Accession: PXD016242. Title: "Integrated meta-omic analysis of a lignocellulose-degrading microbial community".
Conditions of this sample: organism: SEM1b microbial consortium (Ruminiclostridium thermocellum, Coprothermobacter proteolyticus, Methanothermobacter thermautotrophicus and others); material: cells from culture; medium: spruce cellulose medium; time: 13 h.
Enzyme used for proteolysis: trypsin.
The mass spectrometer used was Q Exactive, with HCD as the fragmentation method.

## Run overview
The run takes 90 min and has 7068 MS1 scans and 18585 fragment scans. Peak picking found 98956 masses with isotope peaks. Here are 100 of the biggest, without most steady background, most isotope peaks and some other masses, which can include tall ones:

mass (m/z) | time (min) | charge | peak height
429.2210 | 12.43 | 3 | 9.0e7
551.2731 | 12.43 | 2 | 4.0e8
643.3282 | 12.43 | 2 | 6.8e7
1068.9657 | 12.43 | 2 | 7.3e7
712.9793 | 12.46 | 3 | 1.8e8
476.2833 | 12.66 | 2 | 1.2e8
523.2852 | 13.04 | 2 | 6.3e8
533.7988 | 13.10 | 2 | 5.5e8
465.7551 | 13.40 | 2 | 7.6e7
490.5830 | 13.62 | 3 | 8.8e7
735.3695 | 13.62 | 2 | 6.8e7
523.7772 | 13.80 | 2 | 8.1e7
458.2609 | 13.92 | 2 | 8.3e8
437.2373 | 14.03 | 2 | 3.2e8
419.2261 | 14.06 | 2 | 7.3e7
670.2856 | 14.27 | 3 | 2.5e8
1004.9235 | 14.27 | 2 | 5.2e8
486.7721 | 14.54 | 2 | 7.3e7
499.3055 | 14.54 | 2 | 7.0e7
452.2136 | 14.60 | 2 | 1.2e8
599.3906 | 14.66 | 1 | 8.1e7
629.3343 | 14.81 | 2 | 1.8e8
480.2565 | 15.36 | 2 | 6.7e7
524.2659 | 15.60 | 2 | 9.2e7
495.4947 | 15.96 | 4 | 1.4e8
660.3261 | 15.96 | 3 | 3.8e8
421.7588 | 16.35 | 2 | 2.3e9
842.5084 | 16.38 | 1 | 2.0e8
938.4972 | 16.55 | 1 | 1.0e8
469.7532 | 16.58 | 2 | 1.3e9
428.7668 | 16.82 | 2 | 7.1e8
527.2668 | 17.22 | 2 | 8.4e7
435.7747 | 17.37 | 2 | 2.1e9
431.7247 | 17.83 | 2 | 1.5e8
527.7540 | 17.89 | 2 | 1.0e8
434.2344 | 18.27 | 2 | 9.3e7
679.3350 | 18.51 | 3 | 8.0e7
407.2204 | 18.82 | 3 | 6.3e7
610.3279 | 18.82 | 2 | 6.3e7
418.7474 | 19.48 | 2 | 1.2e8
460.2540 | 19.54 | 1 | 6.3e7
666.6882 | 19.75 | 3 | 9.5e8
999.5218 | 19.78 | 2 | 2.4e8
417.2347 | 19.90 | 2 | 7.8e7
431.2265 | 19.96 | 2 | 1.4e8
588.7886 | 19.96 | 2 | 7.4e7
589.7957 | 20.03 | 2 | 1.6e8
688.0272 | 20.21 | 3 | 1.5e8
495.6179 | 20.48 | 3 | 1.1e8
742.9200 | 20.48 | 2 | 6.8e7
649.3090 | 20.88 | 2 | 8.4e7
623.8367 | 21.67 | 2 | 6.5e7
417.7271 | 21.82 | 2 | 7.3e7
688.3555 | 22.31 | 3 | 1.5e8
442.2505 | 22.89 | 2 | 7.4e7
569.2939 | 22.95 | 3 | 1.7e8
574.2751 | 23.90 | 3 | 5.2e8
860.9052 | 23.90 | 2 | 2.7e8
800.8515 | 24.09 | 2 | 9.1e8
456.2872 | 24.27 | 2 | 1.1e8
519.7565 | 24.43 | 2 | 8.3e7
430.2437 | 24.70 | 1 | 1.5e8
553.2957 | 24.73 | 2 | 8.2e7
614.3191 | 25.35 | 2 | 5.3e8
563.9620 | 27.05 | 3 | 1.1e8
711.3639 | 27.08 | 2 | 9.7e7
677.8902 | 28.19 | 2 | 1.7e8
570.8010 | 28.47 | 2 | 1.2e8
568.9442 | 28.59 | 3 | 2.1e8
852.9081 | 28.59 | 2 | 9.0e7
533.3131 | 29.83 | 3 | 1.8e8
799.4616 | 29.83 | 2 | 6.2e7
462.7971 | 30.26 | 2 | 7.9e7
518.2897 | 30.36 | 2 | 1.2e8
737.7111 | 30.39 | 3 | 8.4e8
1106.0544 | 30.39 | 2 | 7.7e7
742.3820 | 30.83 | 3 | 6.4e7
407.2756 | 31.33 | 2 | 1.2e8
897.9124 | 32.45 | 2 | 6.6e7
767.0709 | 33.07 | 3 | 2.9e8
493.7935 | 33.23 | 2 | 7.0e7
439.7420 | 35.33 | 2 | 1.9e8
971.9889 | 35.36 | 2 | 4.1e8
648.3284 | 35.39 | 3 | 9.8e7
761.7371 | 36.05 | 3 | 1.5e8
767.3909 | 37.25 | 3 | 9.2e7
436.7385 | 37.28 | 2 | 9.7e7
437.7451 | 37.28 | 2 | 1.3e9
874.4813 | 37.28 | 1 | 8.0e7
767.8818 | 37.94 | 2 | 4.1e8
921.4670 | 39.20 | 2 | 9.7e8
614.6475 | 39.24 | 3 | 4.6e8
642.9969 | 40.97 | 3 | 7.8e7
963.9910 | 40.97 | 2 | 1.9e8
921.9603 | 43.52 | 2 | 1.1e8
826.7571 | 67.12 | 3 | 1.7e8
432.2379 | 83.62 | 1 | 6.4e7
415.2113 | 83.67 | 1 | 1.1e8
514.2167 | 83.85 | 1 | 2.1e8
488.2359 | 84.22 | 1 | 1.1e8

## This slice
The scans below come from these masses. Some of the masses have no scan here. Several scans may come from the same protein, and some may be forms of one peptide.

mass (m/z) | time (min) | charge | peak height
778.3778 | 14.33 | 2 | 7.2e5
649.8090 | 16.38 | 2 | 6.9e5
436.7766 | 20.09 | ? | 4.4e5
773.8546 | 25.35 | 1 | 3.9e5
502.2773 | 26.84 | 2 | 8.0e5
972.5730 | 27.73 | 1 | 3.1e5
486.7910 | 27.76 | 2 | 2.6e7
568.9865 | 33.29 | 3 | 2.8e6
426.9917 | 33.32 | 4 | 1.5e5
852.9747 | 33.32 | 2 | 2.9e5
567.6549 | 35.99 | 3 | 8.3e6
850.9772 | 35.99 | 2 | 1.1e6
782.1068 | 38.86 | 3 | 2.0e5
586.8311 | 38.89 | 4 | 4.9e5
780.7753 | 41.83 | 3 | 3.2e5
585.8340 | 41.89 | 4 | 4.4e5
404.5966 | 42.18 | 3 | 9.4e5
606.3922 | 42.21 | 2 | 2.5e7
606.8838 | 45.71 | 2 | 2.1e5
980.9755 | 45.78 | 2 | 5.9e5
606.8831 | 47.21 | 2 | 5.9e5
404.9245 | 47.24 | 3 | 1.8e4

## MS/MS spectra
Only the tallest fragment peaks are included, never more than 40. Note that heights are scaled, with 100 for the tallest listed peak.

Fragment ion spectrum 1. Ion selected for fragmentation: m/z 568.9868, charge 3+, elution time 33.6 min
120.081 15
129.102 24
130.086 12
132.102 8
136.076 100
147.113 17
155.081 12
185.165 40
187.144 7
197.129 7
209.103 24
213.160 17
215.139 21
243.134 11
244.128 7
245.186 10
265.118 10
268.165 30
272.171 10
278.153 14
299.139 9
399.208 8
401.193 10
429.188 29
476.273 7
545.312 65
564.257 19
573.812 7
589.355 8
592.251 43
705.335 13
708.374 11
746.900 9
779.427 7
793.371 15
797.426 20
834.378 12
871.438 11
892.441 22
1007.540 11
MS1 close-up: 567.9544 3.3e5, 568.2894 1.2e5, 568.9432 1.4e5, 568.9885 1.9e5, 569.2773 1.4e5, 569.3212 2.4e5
Potential peptides:
1. VLEIDKEVW[+3.9949]IESIK, probability 0.40
Matched peaks:
129.102: y1-H2O
130.086: y1-NH3
147.113: y1
185.165: a2
213.160: b2
476.273: y4
589.355: y5
746.900: y12 2+
779.427: y6
1007.540: y8

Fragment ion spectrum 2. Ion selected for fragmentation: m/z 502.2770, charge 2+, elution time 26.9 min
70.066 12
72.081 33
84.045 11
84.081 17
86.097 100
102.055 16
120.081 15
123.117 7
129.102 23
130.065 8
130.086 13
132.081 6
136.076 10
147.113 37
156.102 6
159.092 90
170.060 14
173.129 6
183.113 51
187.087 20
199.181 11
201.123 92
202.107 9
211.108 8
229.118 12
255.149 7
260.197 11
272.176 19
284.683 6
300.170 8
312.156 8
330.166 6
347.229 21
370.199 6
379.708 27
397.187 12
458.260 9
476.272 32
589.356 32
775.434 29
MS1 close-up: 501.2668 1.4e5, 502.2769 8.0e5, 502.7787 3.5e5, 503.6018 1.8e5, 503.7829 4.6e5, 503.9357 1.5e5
Potential peptides:
1. EVWIESIK, probability 0.98
Matched peaks:
72.081: Imm-V
84.045: Imm-E-H2O
84.081: Imm-K-NH3
86.097: Imm-L/I
102.055: a1
129.102: y1-H2O
130.086: y1-NH3
147.113: y1
159.092: Imm-W
201.123: a2
211.108: b2-H2O
229.118: b2
260.197: y2
272.176: internal WI-CO
300.170: internal WI
312.156: internal IES-H2O
330.166: internal IES
347.229: y3
379.708: y6-NH3 2+
397.187: b3-H2O
458.260: y4-H2O
476.272: y4
589.356: y5
775.434: y6

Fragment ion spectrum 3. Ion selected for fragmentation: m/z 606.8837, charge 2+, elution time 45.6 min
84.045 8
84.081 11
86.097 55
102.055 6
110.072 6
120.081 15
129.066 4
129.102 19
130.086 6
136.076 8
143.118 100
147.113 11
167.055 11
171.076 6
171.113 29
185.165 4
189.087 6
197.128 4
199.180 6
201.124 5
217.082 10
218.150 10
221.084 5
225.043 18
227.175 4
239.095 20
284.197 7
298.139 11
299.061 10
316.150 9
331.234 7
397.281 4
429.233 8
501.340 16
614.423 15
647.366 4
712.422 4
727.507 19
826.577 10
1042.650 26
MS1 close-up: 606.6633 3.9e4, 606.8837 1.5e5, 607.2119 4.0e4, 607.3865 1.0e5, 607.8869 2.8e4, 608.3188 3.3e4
Potential peptides:
1. AVN[+0.9840]TVLIGLLAK, probability 0.98
Matched peaks:
84.081: Imm-K-NH3
86.097: Imm-L/I
129.102: y1-H2O
130.086: y1-NH3
143.118: a2
147.113: y1
171.113: b2
189.087: internal N[+0.9840]T-CO
199.180: internal LI-CO
201.124: y2-NH3
217.082: internal N[+0.9840]T
218.150: y2
227.175: internal LI
284.197: internal LIG
298.139: internal VN[+0.9840]T-H2O
316.150: internal VN[+0.9840]T
331.234: y3
397.281: internal LIGL
429.233: internal N[+0.9840]TVL
501.340: y5
614.423: y6
712.422: b7
727.507: y7
826.577: y8
1042.650: y10

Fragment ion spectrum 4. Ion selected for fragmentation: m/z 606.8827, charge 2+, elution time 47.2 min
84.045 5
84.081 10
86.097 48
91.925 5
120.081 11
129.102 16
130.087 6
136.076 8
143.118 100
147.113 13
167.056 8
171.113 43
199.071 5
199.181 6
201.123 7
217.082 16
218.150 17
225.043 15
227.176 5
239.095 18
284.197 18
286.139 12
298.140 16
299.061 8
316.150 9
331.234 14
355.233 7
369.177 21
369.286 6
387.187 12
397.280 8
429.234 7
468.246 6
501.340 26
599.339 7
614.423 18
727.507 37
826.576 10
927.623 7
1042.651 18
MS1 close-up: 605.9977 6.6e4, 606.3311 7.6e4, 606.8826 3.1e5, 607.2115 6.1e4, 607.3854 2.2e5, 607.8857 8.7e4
The same precursor as scan 3, but 2 min later. The peaks in common include scan 3's y1, y2, y3, y5, y6, y7, y8 and y10.
Potential peptides:
1. AVN[+0.9840]TVLIGLLAK, probability 0.99
Matched peaks:
84.081: Imm-K-NH3
86.097: Imm-L/I
129.102: y1-H2O
130.087: y1-NH3
143.118: a2
147.113: y1
171.113: b2
199.071: internal N[+0.9840]T-H2O
199.181: internal LI-CO
201.123: y2-NH3
217.082: internal N[+0.9840]T
218.150: y2
227.176: internal LI
284.197: internal LIG
286.139: b3
298.140: internal VN[+0.9840]T-H2O
316.150: internal VN[+0.9840]T
331.234: y3
355.233: internal GLLA
369.177: b4-H2O
387.187: b4
397.280: internal LIGL
429.234: internal N[+0.9840]TVL
468.246: b5-H2O
501.340: y5
599.339: b6
614.423: y6
727.507: y7
826.576: y8
927.623: y9
1042.651: y10

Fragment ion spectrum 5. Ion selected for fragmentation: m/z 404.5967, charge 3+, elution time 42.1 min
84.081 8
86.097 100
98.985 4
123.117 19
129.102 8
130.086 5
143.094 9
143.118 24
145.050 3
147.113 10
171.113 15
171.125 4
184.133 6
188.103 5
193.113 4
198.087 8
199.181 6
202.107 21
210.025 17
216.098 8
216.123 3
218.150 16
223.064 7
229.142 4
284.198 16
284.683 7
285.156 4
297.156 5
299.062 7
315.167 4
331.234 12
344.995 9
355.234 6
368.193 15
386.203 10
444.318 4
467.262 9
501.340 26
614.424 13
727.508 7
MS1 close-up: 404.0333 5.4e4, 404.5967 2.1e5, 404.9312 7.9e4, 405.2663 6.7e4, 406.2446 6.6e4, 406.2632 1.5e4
Compared with scan 4, this peptide measures about 0.98 Da lighter. The peaks in common include that scan's b2, y1, y2, y3, y5, y6 and y7. Moved by the same mass: scan 4's b3 to 285.156, b4 to 386.203.
Potential peptides:
1. AVNTVLIGLLAK, probability 0.99
Matched peaks:
84.081: Imm-K-NH3
86.097: Imm-L/I
129.102: y1-H2O
130.086: y1-NH3
143.118: a2
147.113: y1
171.113: b2
188.103: internal NT-CO
198.087: internal NT-H2O
216.098: internal NT
218.150: y2
284.198: internal LIG
285.156: b3
297.156: internal VNT-H2O
315.167: internal VNT
331.234: y3
355.234: internal GLLA
368.193: b4-H2O
386.203: b4
444.318: y4
467.262: b5-H2O
501.340: y5
614.424: y6
727.508: y7

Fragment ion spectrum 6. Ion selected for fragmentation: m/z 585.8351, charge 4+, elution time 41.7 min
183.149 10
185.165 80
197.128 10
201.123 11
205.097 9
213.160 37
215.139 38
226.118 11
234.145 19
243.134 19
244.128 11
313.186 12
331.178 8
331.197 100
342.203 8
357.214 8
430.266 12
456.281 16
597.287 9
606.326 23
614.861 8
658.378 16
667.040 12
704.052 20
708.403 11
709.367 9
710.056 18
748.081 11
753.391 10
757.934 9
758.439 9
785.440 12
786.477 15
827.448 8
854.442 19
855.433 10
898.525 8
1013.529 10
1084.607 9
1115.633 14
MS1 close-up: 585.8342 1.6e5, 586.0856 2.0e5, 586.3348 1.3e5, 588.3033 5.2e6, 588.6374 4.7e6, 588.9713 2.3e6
Potential peptides:
1. VLEIDKEVWIESIKEVVPSK, probability 0.99
Matched peaks:
185.165: a2
197.128: internal VP
201.123: internal SI
213.160: b2
215.139: internal LE-CO
234.145: y2
243.134: internal LE
244.128: internal DK
313.186: y3-H2O
331.197: y3
342.203: b3
357.214: internal IDK
430.266: y4
456.281: internal KEVV
614.861: y11 2+
658.378: y6
667.040: y17 3+
710.056: y18 3+
786.477: y7
827.448: b7
1115.633: y10

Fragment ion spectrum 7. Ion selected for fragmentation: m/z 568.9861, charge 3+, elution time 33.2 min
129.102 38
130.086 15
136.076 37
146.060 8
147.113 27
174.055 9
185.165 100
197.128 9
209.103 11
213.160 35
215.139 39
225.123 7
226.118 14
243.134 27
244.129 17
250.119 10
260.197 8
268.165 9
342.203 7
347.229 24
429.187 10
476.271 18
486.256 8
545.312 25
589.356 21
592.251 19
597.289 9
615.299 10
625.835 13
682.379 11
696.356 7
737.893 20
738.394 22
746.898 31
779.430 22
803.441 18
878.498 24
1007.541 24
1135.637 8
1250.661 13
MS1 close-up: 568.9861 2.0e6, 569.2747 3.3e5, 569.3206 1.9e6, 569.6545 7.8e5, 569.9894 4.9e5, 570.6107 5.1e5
Compared with scan 2, this peptide measures about 701.40 Da heavier. The peaks in common include scan 2's y1, y2, y3, y4 and y5.
Potential peptides:
1. VLEIDKEVW[+3.9949]IESIK, probability 0.90
Matched peaks:
129.102: y1-H2O
130.086: y1-NH3
147.113: y1
185.165: a2
213.160: b2
215.139: internal LE-CO
225.123: internal LE-H2O
243.134: internal LE
244.129: internal DK
260.197: y2
342.203: b3
347.229: y3
476.271: y4
486.256: internal EIDK
589.356: y5
625.835: y10 2+
682.379: y11 2+
737.893: y12-H2O 2+
738.394: y12-H2O 2+ isotope
746.898: y12 2+
779.430: y6
803.441: y13 2+
878.498: y7
1007.541: y8
1135.637: y9
1250.661: y10

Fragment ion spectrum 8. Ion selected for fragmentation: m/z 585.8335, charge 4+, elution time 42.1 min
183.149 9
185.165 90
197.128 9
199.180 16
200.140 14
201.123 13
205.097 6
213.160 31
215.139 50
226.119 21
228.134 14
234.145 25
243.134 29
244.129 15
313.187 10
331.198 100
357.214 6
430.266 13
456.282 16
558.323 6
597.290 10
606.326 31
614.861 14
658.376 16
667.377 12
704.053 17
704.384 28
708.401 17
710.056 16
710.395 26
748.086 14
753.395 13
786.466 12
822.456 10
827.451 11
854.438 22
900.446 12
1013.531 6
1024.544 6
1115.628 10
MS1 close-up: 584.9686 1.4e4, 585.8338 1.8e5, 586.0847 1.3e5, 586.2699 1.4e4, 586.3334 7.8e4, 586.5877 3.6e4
Same precursor as scan 6 and at about the same time. The peaks in common include that scan's y2, y3, y4, y6, y7, y10, y11 2+ and y18 3+.
Potential peptides:
1. VLEIDKEVWIESIKEVVPSK, probability 0.90
Matched peaks:
185.165: a2
197.128: internal VP
201.123: internal SI
213.160: b2
215.139: internal LE-CO
234.145: y2
243.134: internal LE
244.129: internal DK
313.187: y3-H2O
331.198: y3
357.214: internal IDK
430.266: y4
456.282: internal KEVV
558.323: y10 2+
614.861: y11 2+
658.376: y6
710.056: y18 3+
710.395: y18 3+ isotope
786.466: y7
827.451: b7
1115.628: y10

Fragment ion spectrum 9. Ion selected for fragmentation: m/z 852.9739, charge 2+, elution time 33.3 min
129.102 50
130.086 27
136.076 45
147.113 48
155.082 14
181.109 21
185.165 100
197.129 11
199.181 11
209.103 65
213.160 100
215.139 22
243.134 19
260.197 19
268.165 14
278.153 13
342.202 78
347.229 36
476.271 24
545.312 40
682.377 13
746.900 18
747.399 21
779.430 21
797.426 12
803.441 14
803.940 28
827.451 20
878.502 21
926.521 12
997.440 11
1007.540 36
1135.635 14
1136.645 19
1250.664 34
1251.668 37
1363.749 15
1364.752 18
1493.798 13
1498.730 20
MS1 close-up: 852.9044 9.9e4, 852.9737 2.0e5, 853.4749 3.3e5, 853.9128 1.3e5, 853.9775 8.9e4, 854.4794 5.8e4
Same neutral mass as scan 7, in a different charge state and at about the same time. The peaks in common include that scan's y6, y7, y8, y9, y10, y11 2+, y12 2+ and y13 2+.
Potential peptides:
1. VLEIDKEVW[+3.9949]IESIK, probability 0.90
Matched peaks:
129.102: y1-H2O
130.086: y1-NH3
147.113: y1
185.165: a2
213.160: b2
215.139: internal LE-CO
243.134: internal LE
260.197: y2
342.202: b3
347.229: y3
476.271: y4
682.377: y11 2+
746.900: y12 2+
747.399: y12 2+ isotope
779.430: y6
803.441: y13 2+
827.451: b7
878.502: y7
926.521: b8
1007.540: y8
1135.635: y9
1136.645: y9 isotope
1250.664: y10
1251.668: y10 isotope
1363.749: y11
1364.752: y11 isotope

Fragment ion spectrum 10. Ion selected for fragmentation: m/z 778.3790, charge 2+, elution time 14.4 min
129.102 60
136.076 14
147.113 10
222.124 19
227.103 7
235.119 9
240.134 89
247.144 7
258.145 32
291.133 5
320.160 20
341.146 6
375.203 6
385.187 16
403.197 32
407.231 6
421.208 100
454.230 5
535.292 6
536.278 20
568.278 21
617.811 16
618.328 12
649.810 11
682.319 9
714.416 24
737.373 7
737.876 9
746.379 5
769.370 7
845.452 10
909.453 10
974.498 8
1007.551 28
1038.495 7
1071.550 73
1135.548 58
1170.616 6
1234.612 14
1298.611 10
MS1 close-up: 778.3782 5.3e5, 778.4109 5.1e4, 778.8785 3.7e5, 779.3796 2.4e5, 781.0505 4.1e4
Potential peptides:
1. EKYPENIM[+15.9949]QM[+15.9949]LK, probability 0.99
Matched peaks:
129.102: y1-H2O
136.076: Imm-Y
147.113: y1
227.103: internal PE
240.134: b2-H2O
258.145: b2
341.146: internal PEN
403.197: b3-H2O
407.231: y3
421.208: b3
454.230: internal PENI
535.292: y4
536.278: y9-CH4SO 2+
568.278: y9 2+
617.811: y10-CH4SO 2+
618.328: y5-CH4SO
649.810: y10 2+
682.319: y5
746.379: p-CH4SO 2+
769.370: p-H2O 2+
845.452: y7-CH4SO
909.453: y7
974.498: y8-CH4SO
1038.495: y8
1071.550: y9-CH4SO
1135.548: y9
1234.612: y10-CH4SO
1298.611: y10

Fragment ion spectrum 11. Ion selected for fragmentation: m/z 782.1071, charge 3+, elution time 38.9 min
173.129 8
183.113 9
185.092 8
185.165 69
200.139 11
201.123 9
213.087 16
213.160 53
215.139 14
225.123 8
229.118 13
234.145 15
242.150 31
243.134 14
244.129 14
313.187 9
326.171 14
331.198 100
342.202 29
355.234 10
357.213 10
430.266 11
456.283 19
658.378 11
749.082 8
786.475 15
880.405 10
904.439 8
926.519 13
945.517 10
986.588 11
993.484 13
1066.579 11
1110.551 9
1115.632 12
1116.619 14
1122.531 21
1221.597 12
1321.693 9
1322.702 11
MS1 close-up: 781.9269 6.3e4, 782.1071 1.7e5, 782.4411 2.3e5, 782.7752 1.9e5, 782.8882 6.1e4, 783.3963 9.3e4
Relative to scan 6, the neutral mass is about 3.99 Da heavier. Recurring here: scan 6's b2, b3, y2, y3, y4, y6, y7 and y10.
Potential peptides:
1. VLEIDKEVW[+3.9949]IESIKEVVPSK, probability 0.85
Matched peaks:
173.129: internal SI-CO
183.113: internal SI-H2O
185.092: internal PS
185.165: a2
201.123: internal SI
213.160: b2
215.139: internal LE-CO
225.123: internal LE-H2O
229.118: internal ID
234.145: y2
243.134: internal LE
244.129: internal DK
313.187: y3-H2O
331.198: y3
342.202: b3
357.213: internal IDK
430.266: y4
456.283: internal KEVV
658.378: y6
749.082: y19 3+
786.475: y7
926.519: b8
945.517: y16 2+
986.588: y9
1066.579: y18 2+
1115.632: y10

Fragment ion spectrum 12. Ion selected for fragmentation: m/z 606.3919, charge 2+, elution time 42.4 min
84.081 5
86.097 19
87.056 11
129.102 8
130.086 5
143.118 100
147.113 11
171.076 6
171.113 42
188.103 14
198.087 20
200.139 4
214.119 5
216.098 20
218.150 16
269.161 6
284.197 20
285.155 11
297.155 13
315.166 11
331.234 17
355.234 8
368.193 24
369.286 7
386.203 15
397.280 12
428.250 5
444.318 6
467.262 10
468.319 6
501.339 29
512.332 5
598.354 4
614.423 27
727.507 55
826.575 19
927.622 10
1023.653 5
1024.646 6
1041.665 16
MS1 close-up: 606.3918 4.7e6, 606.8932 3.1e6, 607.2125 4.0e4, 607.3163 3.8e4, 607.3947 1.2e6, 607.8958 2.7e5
Same neutral mass as scan 5, at another charge and at about the same time. The peaks in common include that scan's b4, y1, y2, y3, y4, y5, y6 and y7.
Potential peptides:
1. AVNTVLIGLLAK, probability 0.99
Matched peaks:
84.081: Imm-K-NH3
86.097: Imm-L/I
87.056: Imm-N
129.102: y1-H2O
130.086: y1-NH3
143.118: a2
147.113: y1
171.113: b2
188.103: internal NT-CO
198.087: internal NT-H2O
200.139: y2-H2O
214.119: internal VN
216.098: internal NT
218.150: y2
284.197: internal LIG
285.155: b3
297.155: internal VNT-H2O
315.166: internal VNT
331.234: y3
355.234: internal GLLA
368.193: b4-H2O
386.203: b4
397.280: internal LIGL
428.250: internal NTVL
444.318: y4
467.262: b5-H2O
501.339: y5
512.332: y10-H2O 2+
598.354: b6
614.423: y6
727.507: y7
826.575: y8
927.622: y9
1023.653: y10-H2O
1024.646: y10-NH3
1041.665: y10

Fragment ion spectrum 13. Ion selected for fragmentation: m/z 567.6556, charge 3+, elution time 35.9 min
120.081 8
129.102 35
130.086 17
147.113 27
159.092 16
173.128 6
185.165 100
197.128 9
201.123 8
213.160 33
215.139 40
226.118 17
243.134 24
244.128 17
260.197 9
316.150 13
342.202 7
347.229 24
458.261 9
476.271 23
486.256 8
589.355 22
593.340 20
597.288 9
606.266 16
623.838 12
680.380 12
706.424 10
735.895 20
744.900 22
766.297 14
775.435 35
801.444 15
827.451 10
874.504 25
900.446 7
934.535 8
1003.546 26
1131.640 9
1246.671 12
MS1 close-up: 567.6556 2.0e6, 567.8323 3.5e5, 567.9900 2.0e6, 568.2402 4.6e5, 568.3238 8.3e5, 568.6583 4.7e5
Relative to scan 9, the neutral mass is about 3.99 Da lighter. The peaks in common include scan 9's b2, b3, b7, y1, y2, y3 and y4. Moved by the same mass: that scan's y6 to 775.435, y7 to 874.504, y8 to 1003.546, y9 to 1131.640, y10 to 1246.671.
Potential peptides:
1. VLEIDKEVWIESIK, probability 0.99
Matched peaks:
129.102: y1-H2O
130.086: y1-NH3
147.113: y1
159.092: Imm-W
185.165: a2
213.160: b2
215.139: internal LE-CO
243.134: internal LE
244.128: internal DK
260.197: y2
342.202: b3
347.229: y3
458.261: y4-H2O
476.271: y4
486.256: internal EIDK
589.355: y5
623.838: y10 2+
680.380: y11 2+
735.895: y12-H2O 2+
744.900: y12 2+
775.435: y6
801.444: y13 2+
827.451: b7
874.504: y7
1003.546: y8
1131.640: y9
1246.671: y10
Probable co-eluting peptide: LSDLIYALAR, 2+, precursor 567.83. Ions: b2 201.123, b3 316.150, y5 593.340, y6 706.424, y8 934.535

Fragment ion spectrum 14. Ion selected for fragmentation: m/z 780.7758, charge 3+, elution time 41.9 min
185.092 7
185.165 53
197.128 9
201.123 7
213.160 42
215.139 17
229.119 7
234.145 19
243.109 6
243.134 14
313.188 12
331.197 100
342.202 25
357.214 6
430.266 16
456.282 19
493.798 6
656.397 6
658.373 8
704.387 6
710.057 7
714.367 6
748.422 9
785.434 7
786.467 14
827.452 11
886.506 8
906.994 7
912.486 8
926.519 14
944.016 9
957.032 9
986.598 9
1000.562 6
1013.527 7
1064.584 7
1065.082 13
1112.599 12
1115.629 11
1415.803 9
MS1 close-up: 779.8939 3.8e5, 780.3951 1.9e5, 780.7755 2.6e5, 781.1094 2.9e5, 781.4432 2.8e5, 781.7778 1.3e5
The same neutral mass as scan 8, at another charge and at about the same time. Shared peaks include that scan's b7, y2, y3, y4, y6, y7, y10 and y18 3+.
Potential peptides:
1. VLEIDKEVWIESIKEVVPSK, probability 0.99
Matched peaks:
185.092: internal PS
185.165: a2
197.128: internal VP
201.123: internal SI
213.160: b2
215.139: internal LE-CO
229.119: internal ID
234.145: y2
243.134: internal LE
313.188: y3-H2O
331.197: y3
342.202: b3
357.214: internal IDK
430.266: y4
456.282: internal KEVV
493.798: y9 2+
658.373: y6
710.057: y18 3+
786.467: y7
827.452: b7
926.519: b8
1064.584: y18 2+
1065.082: y18 2+ isotope
1112.599: b9
1115.629: y10

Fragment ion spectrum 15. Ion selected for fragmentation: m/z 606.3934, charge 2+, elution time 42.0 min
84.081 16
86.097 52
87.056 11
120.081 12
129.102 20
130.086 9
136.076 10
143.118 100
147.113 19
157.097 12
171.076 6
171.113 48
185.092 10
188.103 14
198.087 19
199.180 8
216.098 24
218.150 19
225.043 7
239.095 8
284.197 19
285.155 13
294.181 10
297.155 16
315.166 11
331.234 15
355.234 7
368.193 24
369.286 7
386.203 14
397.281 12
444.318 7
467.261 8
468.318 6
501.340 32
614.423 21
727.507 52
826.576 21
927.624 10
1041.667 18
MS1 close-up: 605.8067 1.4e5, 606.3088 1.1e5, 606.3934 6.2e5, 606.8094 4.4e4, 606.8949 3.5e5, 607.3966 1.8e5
Same precursor as scan 12 and at about the same time. Shared peaks include scan 12's y3, y4, y5, y6, y7, y8, y9 and y10.
Potential peptides:
1. AVNTVLIGLLAK, probability 0.99
Matched peaks:
84.081: Imm-K-NH3
86.097: Imm-L/I
87.056: Imm-N
129.102: y1-H2O
130.086: y1-NH3
143.118: a2
147.113: y1
171.113: b2
188.103: internal NT-CO
198.087: internal NT-H2O
216.098: internal NT
218.150: y2
284.197: internal LIG
285.155: b3
297.155: internal VNT-H2O
315.166: internal VNT
331.234: y3
355.234: internal GLLA
368.193: b4-H2O
386.203: b4
397.281: internal LIGL
444.318: y4
467.261: b5-H2O
501.340: y5
614.423: y6
727.507: y7
826.576: y8
927.624: y9
1041.667: y10

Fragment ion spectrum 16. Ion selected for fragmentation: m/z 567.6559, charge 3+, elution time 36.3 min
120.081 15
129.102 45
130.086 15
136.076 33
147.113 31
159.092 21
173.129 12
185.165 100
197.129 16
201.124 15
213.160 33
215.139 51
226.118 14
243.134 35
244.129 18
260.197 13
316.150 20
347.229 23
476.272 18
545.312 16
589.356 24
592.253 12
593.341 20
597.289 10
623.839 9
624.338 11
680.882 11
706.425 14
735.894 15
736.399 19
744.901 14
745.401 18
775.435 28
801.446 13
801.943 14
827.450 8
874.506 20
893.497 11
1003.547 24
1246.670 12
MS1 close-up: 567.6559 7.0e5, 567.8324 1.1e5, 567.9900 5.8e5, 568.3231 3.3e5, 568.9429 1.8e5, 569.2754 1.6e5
Same precursor as scan 13 and at about the same time. The peaks in common include that scan's y5, y6, y7, y8, y10, y10 2+, y12 2+ and y13 2+.
Potential peptides:
1. VLEIDKEVWIESIK, probability 0.99
Matched peaks:
129.102: y1-H2O
130.086: y1-NH3
147.113: y1
159.092: Imm-W
173.129: internal SI-CO
185.165: a2
201.124: internal SI
213.160: b2
215.139: internal LE-CO
243.134: internal LE
244.129: internal DK
260.197: y2
347.229: y3
476.272: y4
589.356: y5
623.839: y10 2+
624.338: y10 2+ isotope
735.894: y12-H2O 2+
736.399: y12-H2O 2+ isotope
744.901: y12 2+
745.401: y12 2+ isotope
775.435: y6
801.446: y13 2+
801.943: y13 2+ isotope
827.450: b7
874.506: y7
1003.547: y8
1246.670: y10

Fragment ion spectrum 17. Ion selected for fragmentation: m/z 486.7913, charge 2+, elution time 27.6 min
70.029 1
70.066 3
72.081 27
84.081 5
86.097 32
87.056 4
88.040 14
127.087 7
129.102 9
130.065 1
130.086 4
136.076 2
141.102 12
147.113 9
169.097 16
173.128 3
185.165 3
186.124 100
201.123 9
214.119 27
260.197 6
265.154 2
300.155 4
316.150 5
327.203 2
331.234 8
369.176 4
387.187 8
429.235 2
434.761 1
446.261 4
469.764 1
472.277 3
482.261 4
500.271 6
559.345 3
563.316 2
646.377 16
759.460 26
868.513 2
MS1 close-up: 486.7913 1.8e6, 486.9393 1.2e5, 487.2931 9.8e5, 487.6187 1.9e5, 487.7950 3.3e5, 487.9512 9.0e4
Potential peptides:
1. NVISLDALK, probability 0.99
Matched peaks:
72.081: Imm-V
84.081: Imm-K-NH3
86.097: Imm-L/I
87.056: a1
88.040: Imm-D
129.102: y1-H2O
130.086: y1-NH3
147.113: y1
173.128: internal IS-CO
186.124: a2
201.123: internal IS
214.119: b2
260.197: y2
300.155: internal LDA
316.150: internal SLD
327.203: b3
331.234: y3
387.187: internal SLDA
429.235: y4-NH3
446.261: y4
559.345: y5
646.377: y6
759.460: y7

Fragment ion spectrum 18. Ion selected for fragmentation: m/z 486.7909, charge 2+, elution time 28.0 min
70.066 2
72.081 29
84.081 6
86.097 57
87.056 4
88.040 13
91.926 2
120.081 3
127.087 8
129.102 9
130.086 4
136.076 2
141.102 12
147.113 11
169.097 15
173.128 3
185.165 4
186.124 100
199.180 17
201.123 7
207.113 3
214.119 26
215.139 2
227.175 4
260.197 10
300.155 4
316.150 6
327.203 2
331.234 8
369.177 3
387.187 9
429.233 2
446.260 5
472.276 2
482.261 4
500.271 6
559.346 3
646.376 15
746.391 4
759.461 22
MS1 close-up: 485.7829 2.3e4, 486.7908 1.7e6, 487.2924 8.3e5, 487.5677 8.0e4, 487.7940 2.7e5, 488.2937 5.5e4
The same precursor as scan 17 and at about the same time. Shared peaks include scan 17's b3, y1, y2, y3, y4, y5, y6 and y7.
Potential peptides:
1. NVISLDALK, probability 0.99
Matched peaks:
72.081: Imm-V
84.081: Imm-K-NH3
86.097: Imm-L/I
87.056: a1
88.040: Imm-D
129.102: y1-H2O
130.086: y1-NH3
147.113: y1
173.128: internal IS-CO
186.124: a2
201.123: internal IS
214.119: b2
260.197: y2
300.155: internal LDA
316.150: internal SLD
327.203: b3
331.234: y3
387.187: internal SLDA
429.233: y4-NH3
446.260: y4
559.346: y5
646.376: y6
759.461: y7

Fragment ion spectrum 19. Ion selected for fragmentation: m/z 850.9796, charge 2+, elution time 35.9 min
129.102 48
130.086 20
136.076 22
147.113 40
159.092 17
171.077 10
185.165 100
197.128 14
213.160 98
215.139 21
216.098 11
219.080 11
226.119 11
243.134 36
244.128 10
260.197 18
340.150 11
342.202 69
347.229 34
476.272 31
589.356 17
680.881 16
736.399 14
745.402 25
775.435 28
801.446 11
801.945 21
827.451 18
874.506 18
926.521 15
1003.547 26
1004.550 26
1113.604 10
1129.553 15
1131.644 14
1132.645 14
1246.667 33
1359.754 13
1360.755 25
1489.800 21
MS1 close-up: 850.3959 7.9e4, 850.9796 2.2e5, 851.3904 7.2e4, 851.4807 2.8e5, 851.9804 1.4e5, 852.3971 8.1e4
Same neutral mass as scan 13, in a different charge state and at about the same time. Shared peaks include that scan's y4, y5, y6, y7, y8, y9, y10 and y13 2+.
Potential peptides:
1. VLEIDKEVWIESIK, probability 0.99
Matched peaks:
129.102: y1-H2O
130.086: y1-NH3
147.113: y1
159.092: Imm-W
185.165: a2
213.160: b2
215.139: internal LE-CO
243.134: internal LE
244.128: internal DK
260.197: y2
342.202: b3
347.229: y3
476.272: y4
589.356: y5
775.435: y6
801.446: y13 2+
827.451: b7
874.506: y7
926.521: b8
1003.547: y8
1004.550: y8 isotope
1131.644: y9
1132.645: y9 isotope
1246.667: y10
1359.754: y11

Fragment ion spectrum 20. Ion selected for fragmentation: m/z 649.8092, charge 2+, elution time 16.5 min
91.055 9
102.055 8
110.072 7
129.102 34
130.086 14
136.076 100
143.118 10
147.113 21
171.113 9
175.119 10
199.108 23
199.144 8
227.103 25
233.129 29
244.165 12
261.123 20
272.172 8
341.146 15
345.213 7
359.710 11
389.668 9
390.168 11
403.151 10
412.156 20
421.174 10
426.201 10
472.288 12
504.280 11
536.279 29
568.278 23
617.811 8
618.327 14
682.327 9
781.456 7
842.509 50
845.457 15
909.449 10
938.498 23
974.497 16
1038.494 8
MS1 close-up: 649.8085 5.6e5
Against scan 10, this peptide measures about 257.14 Da lighter. Shared peaks include that scan's y1, y5, y7, y8 and y9 2+.
Potential peptides:
1. YPENIM[+15.9949]QM[+15.9949]LK, probability 0.99
Matched peaks:
102.055: Imm-E
129.102: y1-H2O
130.086: y1-NH3
136.076: Imm-Y
147.113: y1
233.129: a2
261.123: b2
341.146: internal PEN
390.168: b3
536.279: y9-CH4SO 2+
568.278: y9 2+
617.811: p-CH4SO 2+
618.327: y5-CH4SO
682.327: y5
845.457: y7-CH4SO
909.449: y7
974.497: y8-CH4SO
1038.494: y8

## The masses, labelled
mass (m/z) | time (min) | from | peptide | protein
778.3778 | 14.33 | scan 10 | EKYPENIM[+15.9949]QM[+15.9949]LK | Indolepyruvate ferredoxin oxidoreductase subunit beta (A3DD20)
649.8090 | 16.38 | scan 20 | YPENIM[+15.9949]QM[+15.9949]LK | Indolepyruvate ferredoxin oxidoreductase subunit beta (A3DD20)
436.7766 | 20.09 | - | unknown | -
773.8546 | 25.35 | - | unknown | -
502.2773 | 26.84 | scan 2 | EVWIESIK | Indolepyruvate ferredoxin oxidoreductase subunit beta (A3DD20)
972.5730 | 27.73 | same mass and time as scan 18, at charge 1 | NVISLDALK | Indolepyruvate ferredoxin oxidoreductase subunit beta (A3DD20)
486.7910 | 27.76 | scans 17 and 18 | NVISLDALK | Indolepyruvate ferredoxin oxidoreductase subunit beta (A3DD20)
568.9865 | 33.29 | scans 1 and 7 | VLEIDKEVW[+3.9949]IESIK | Indolepyruvate ferredoxin oxidoreductase subunit beta (A3DD20)
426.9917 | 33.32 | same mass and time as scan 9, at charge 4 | VLEIDKEVW[+3.9949]IESIK | Indolepyruvate ferredoxin oxidoreductase subunit beta (A3DD20)
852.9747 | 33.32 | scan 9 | VLEIDKEVW[+3.9949]IESIK | Indolepyruvate ferredoxin oxidoreductase subunit beta (A3DD20)
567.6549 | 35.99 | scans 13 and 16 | VLEIDKEVWIESIK | Indolepyruvate ferredoxin oxidoreductase subunit beta (A3DD20)
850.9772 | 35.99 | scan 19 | VLEIDKEVWIESIK | Indolepyruvate ferredoxin oxidoreductase subunit beta (A3DD20)
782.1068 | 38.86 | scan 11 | VLEIDKEVW[+3.9949]IESIKEVVPSK | Indolepyruvate ferredoxin oxidoreductase subunit beta (A3DD20)
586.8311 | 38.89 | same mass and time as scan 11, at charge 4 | VLEIDKEVW[+3.9949]IESIKEVVPSK | Indolepyruvate ferredoxin oxidoreductase subunit beta (A3DD20)
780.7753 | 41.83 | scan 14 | VLEIDKEVWIESIKEVVPSK | Indolepyruvate ferredoxin oxidoreductase subunit beta (A3DD20)
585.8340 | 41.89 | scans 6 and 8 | VLEIDKEVWIESIKEVVPSK | Indolepyruvate ferredoxin oxidoreductase subunit beta (A3DD20)
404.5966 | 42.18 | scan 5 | AVNTVLIGLLAK | Indolepyruvate ferredoxin oxidoreductase subunit beta (A3DD20)
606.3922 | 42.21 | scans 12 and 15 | AVNTVLIGLLAK | Indolepyruvate ferredoxin oxidoreductase subunit beta (A3DD20)
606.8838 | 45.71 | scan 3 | AVN[+0.9840]TVLIGLLAK | Indolepyruvate ferredoxin oxidoreductase subunit beta (A3DD20)
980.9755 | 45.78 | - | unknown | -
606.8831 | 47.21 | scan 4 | AVN[+0.9840]TVLIGLLAK | Indolepyruvate ferredoxin oxidoreductase subunit beta (A3DD20)
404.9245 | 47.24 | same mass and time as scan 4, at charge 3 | AVN[+0.9840]TVLIGLLAK | Indolepyruvate ferredoxin oxidoreductase subunit beta (A3DD20)

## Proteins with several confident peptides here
- Scans 2, 3, 4, 5, 6, 7, 8, 9, 10, 11, 12, 13, 14, 15, 16, 17, 18, 19 and 20: 7 peptides of Indolepyruvate ferredoxin oxidoreductase subunit beta (Cthe_0614, A3DD20, Acetivibrio thermocellus). These scans cover residues 110-121, 126-134 and 144-175 of its 191 residues. Scan 1 may belong here too.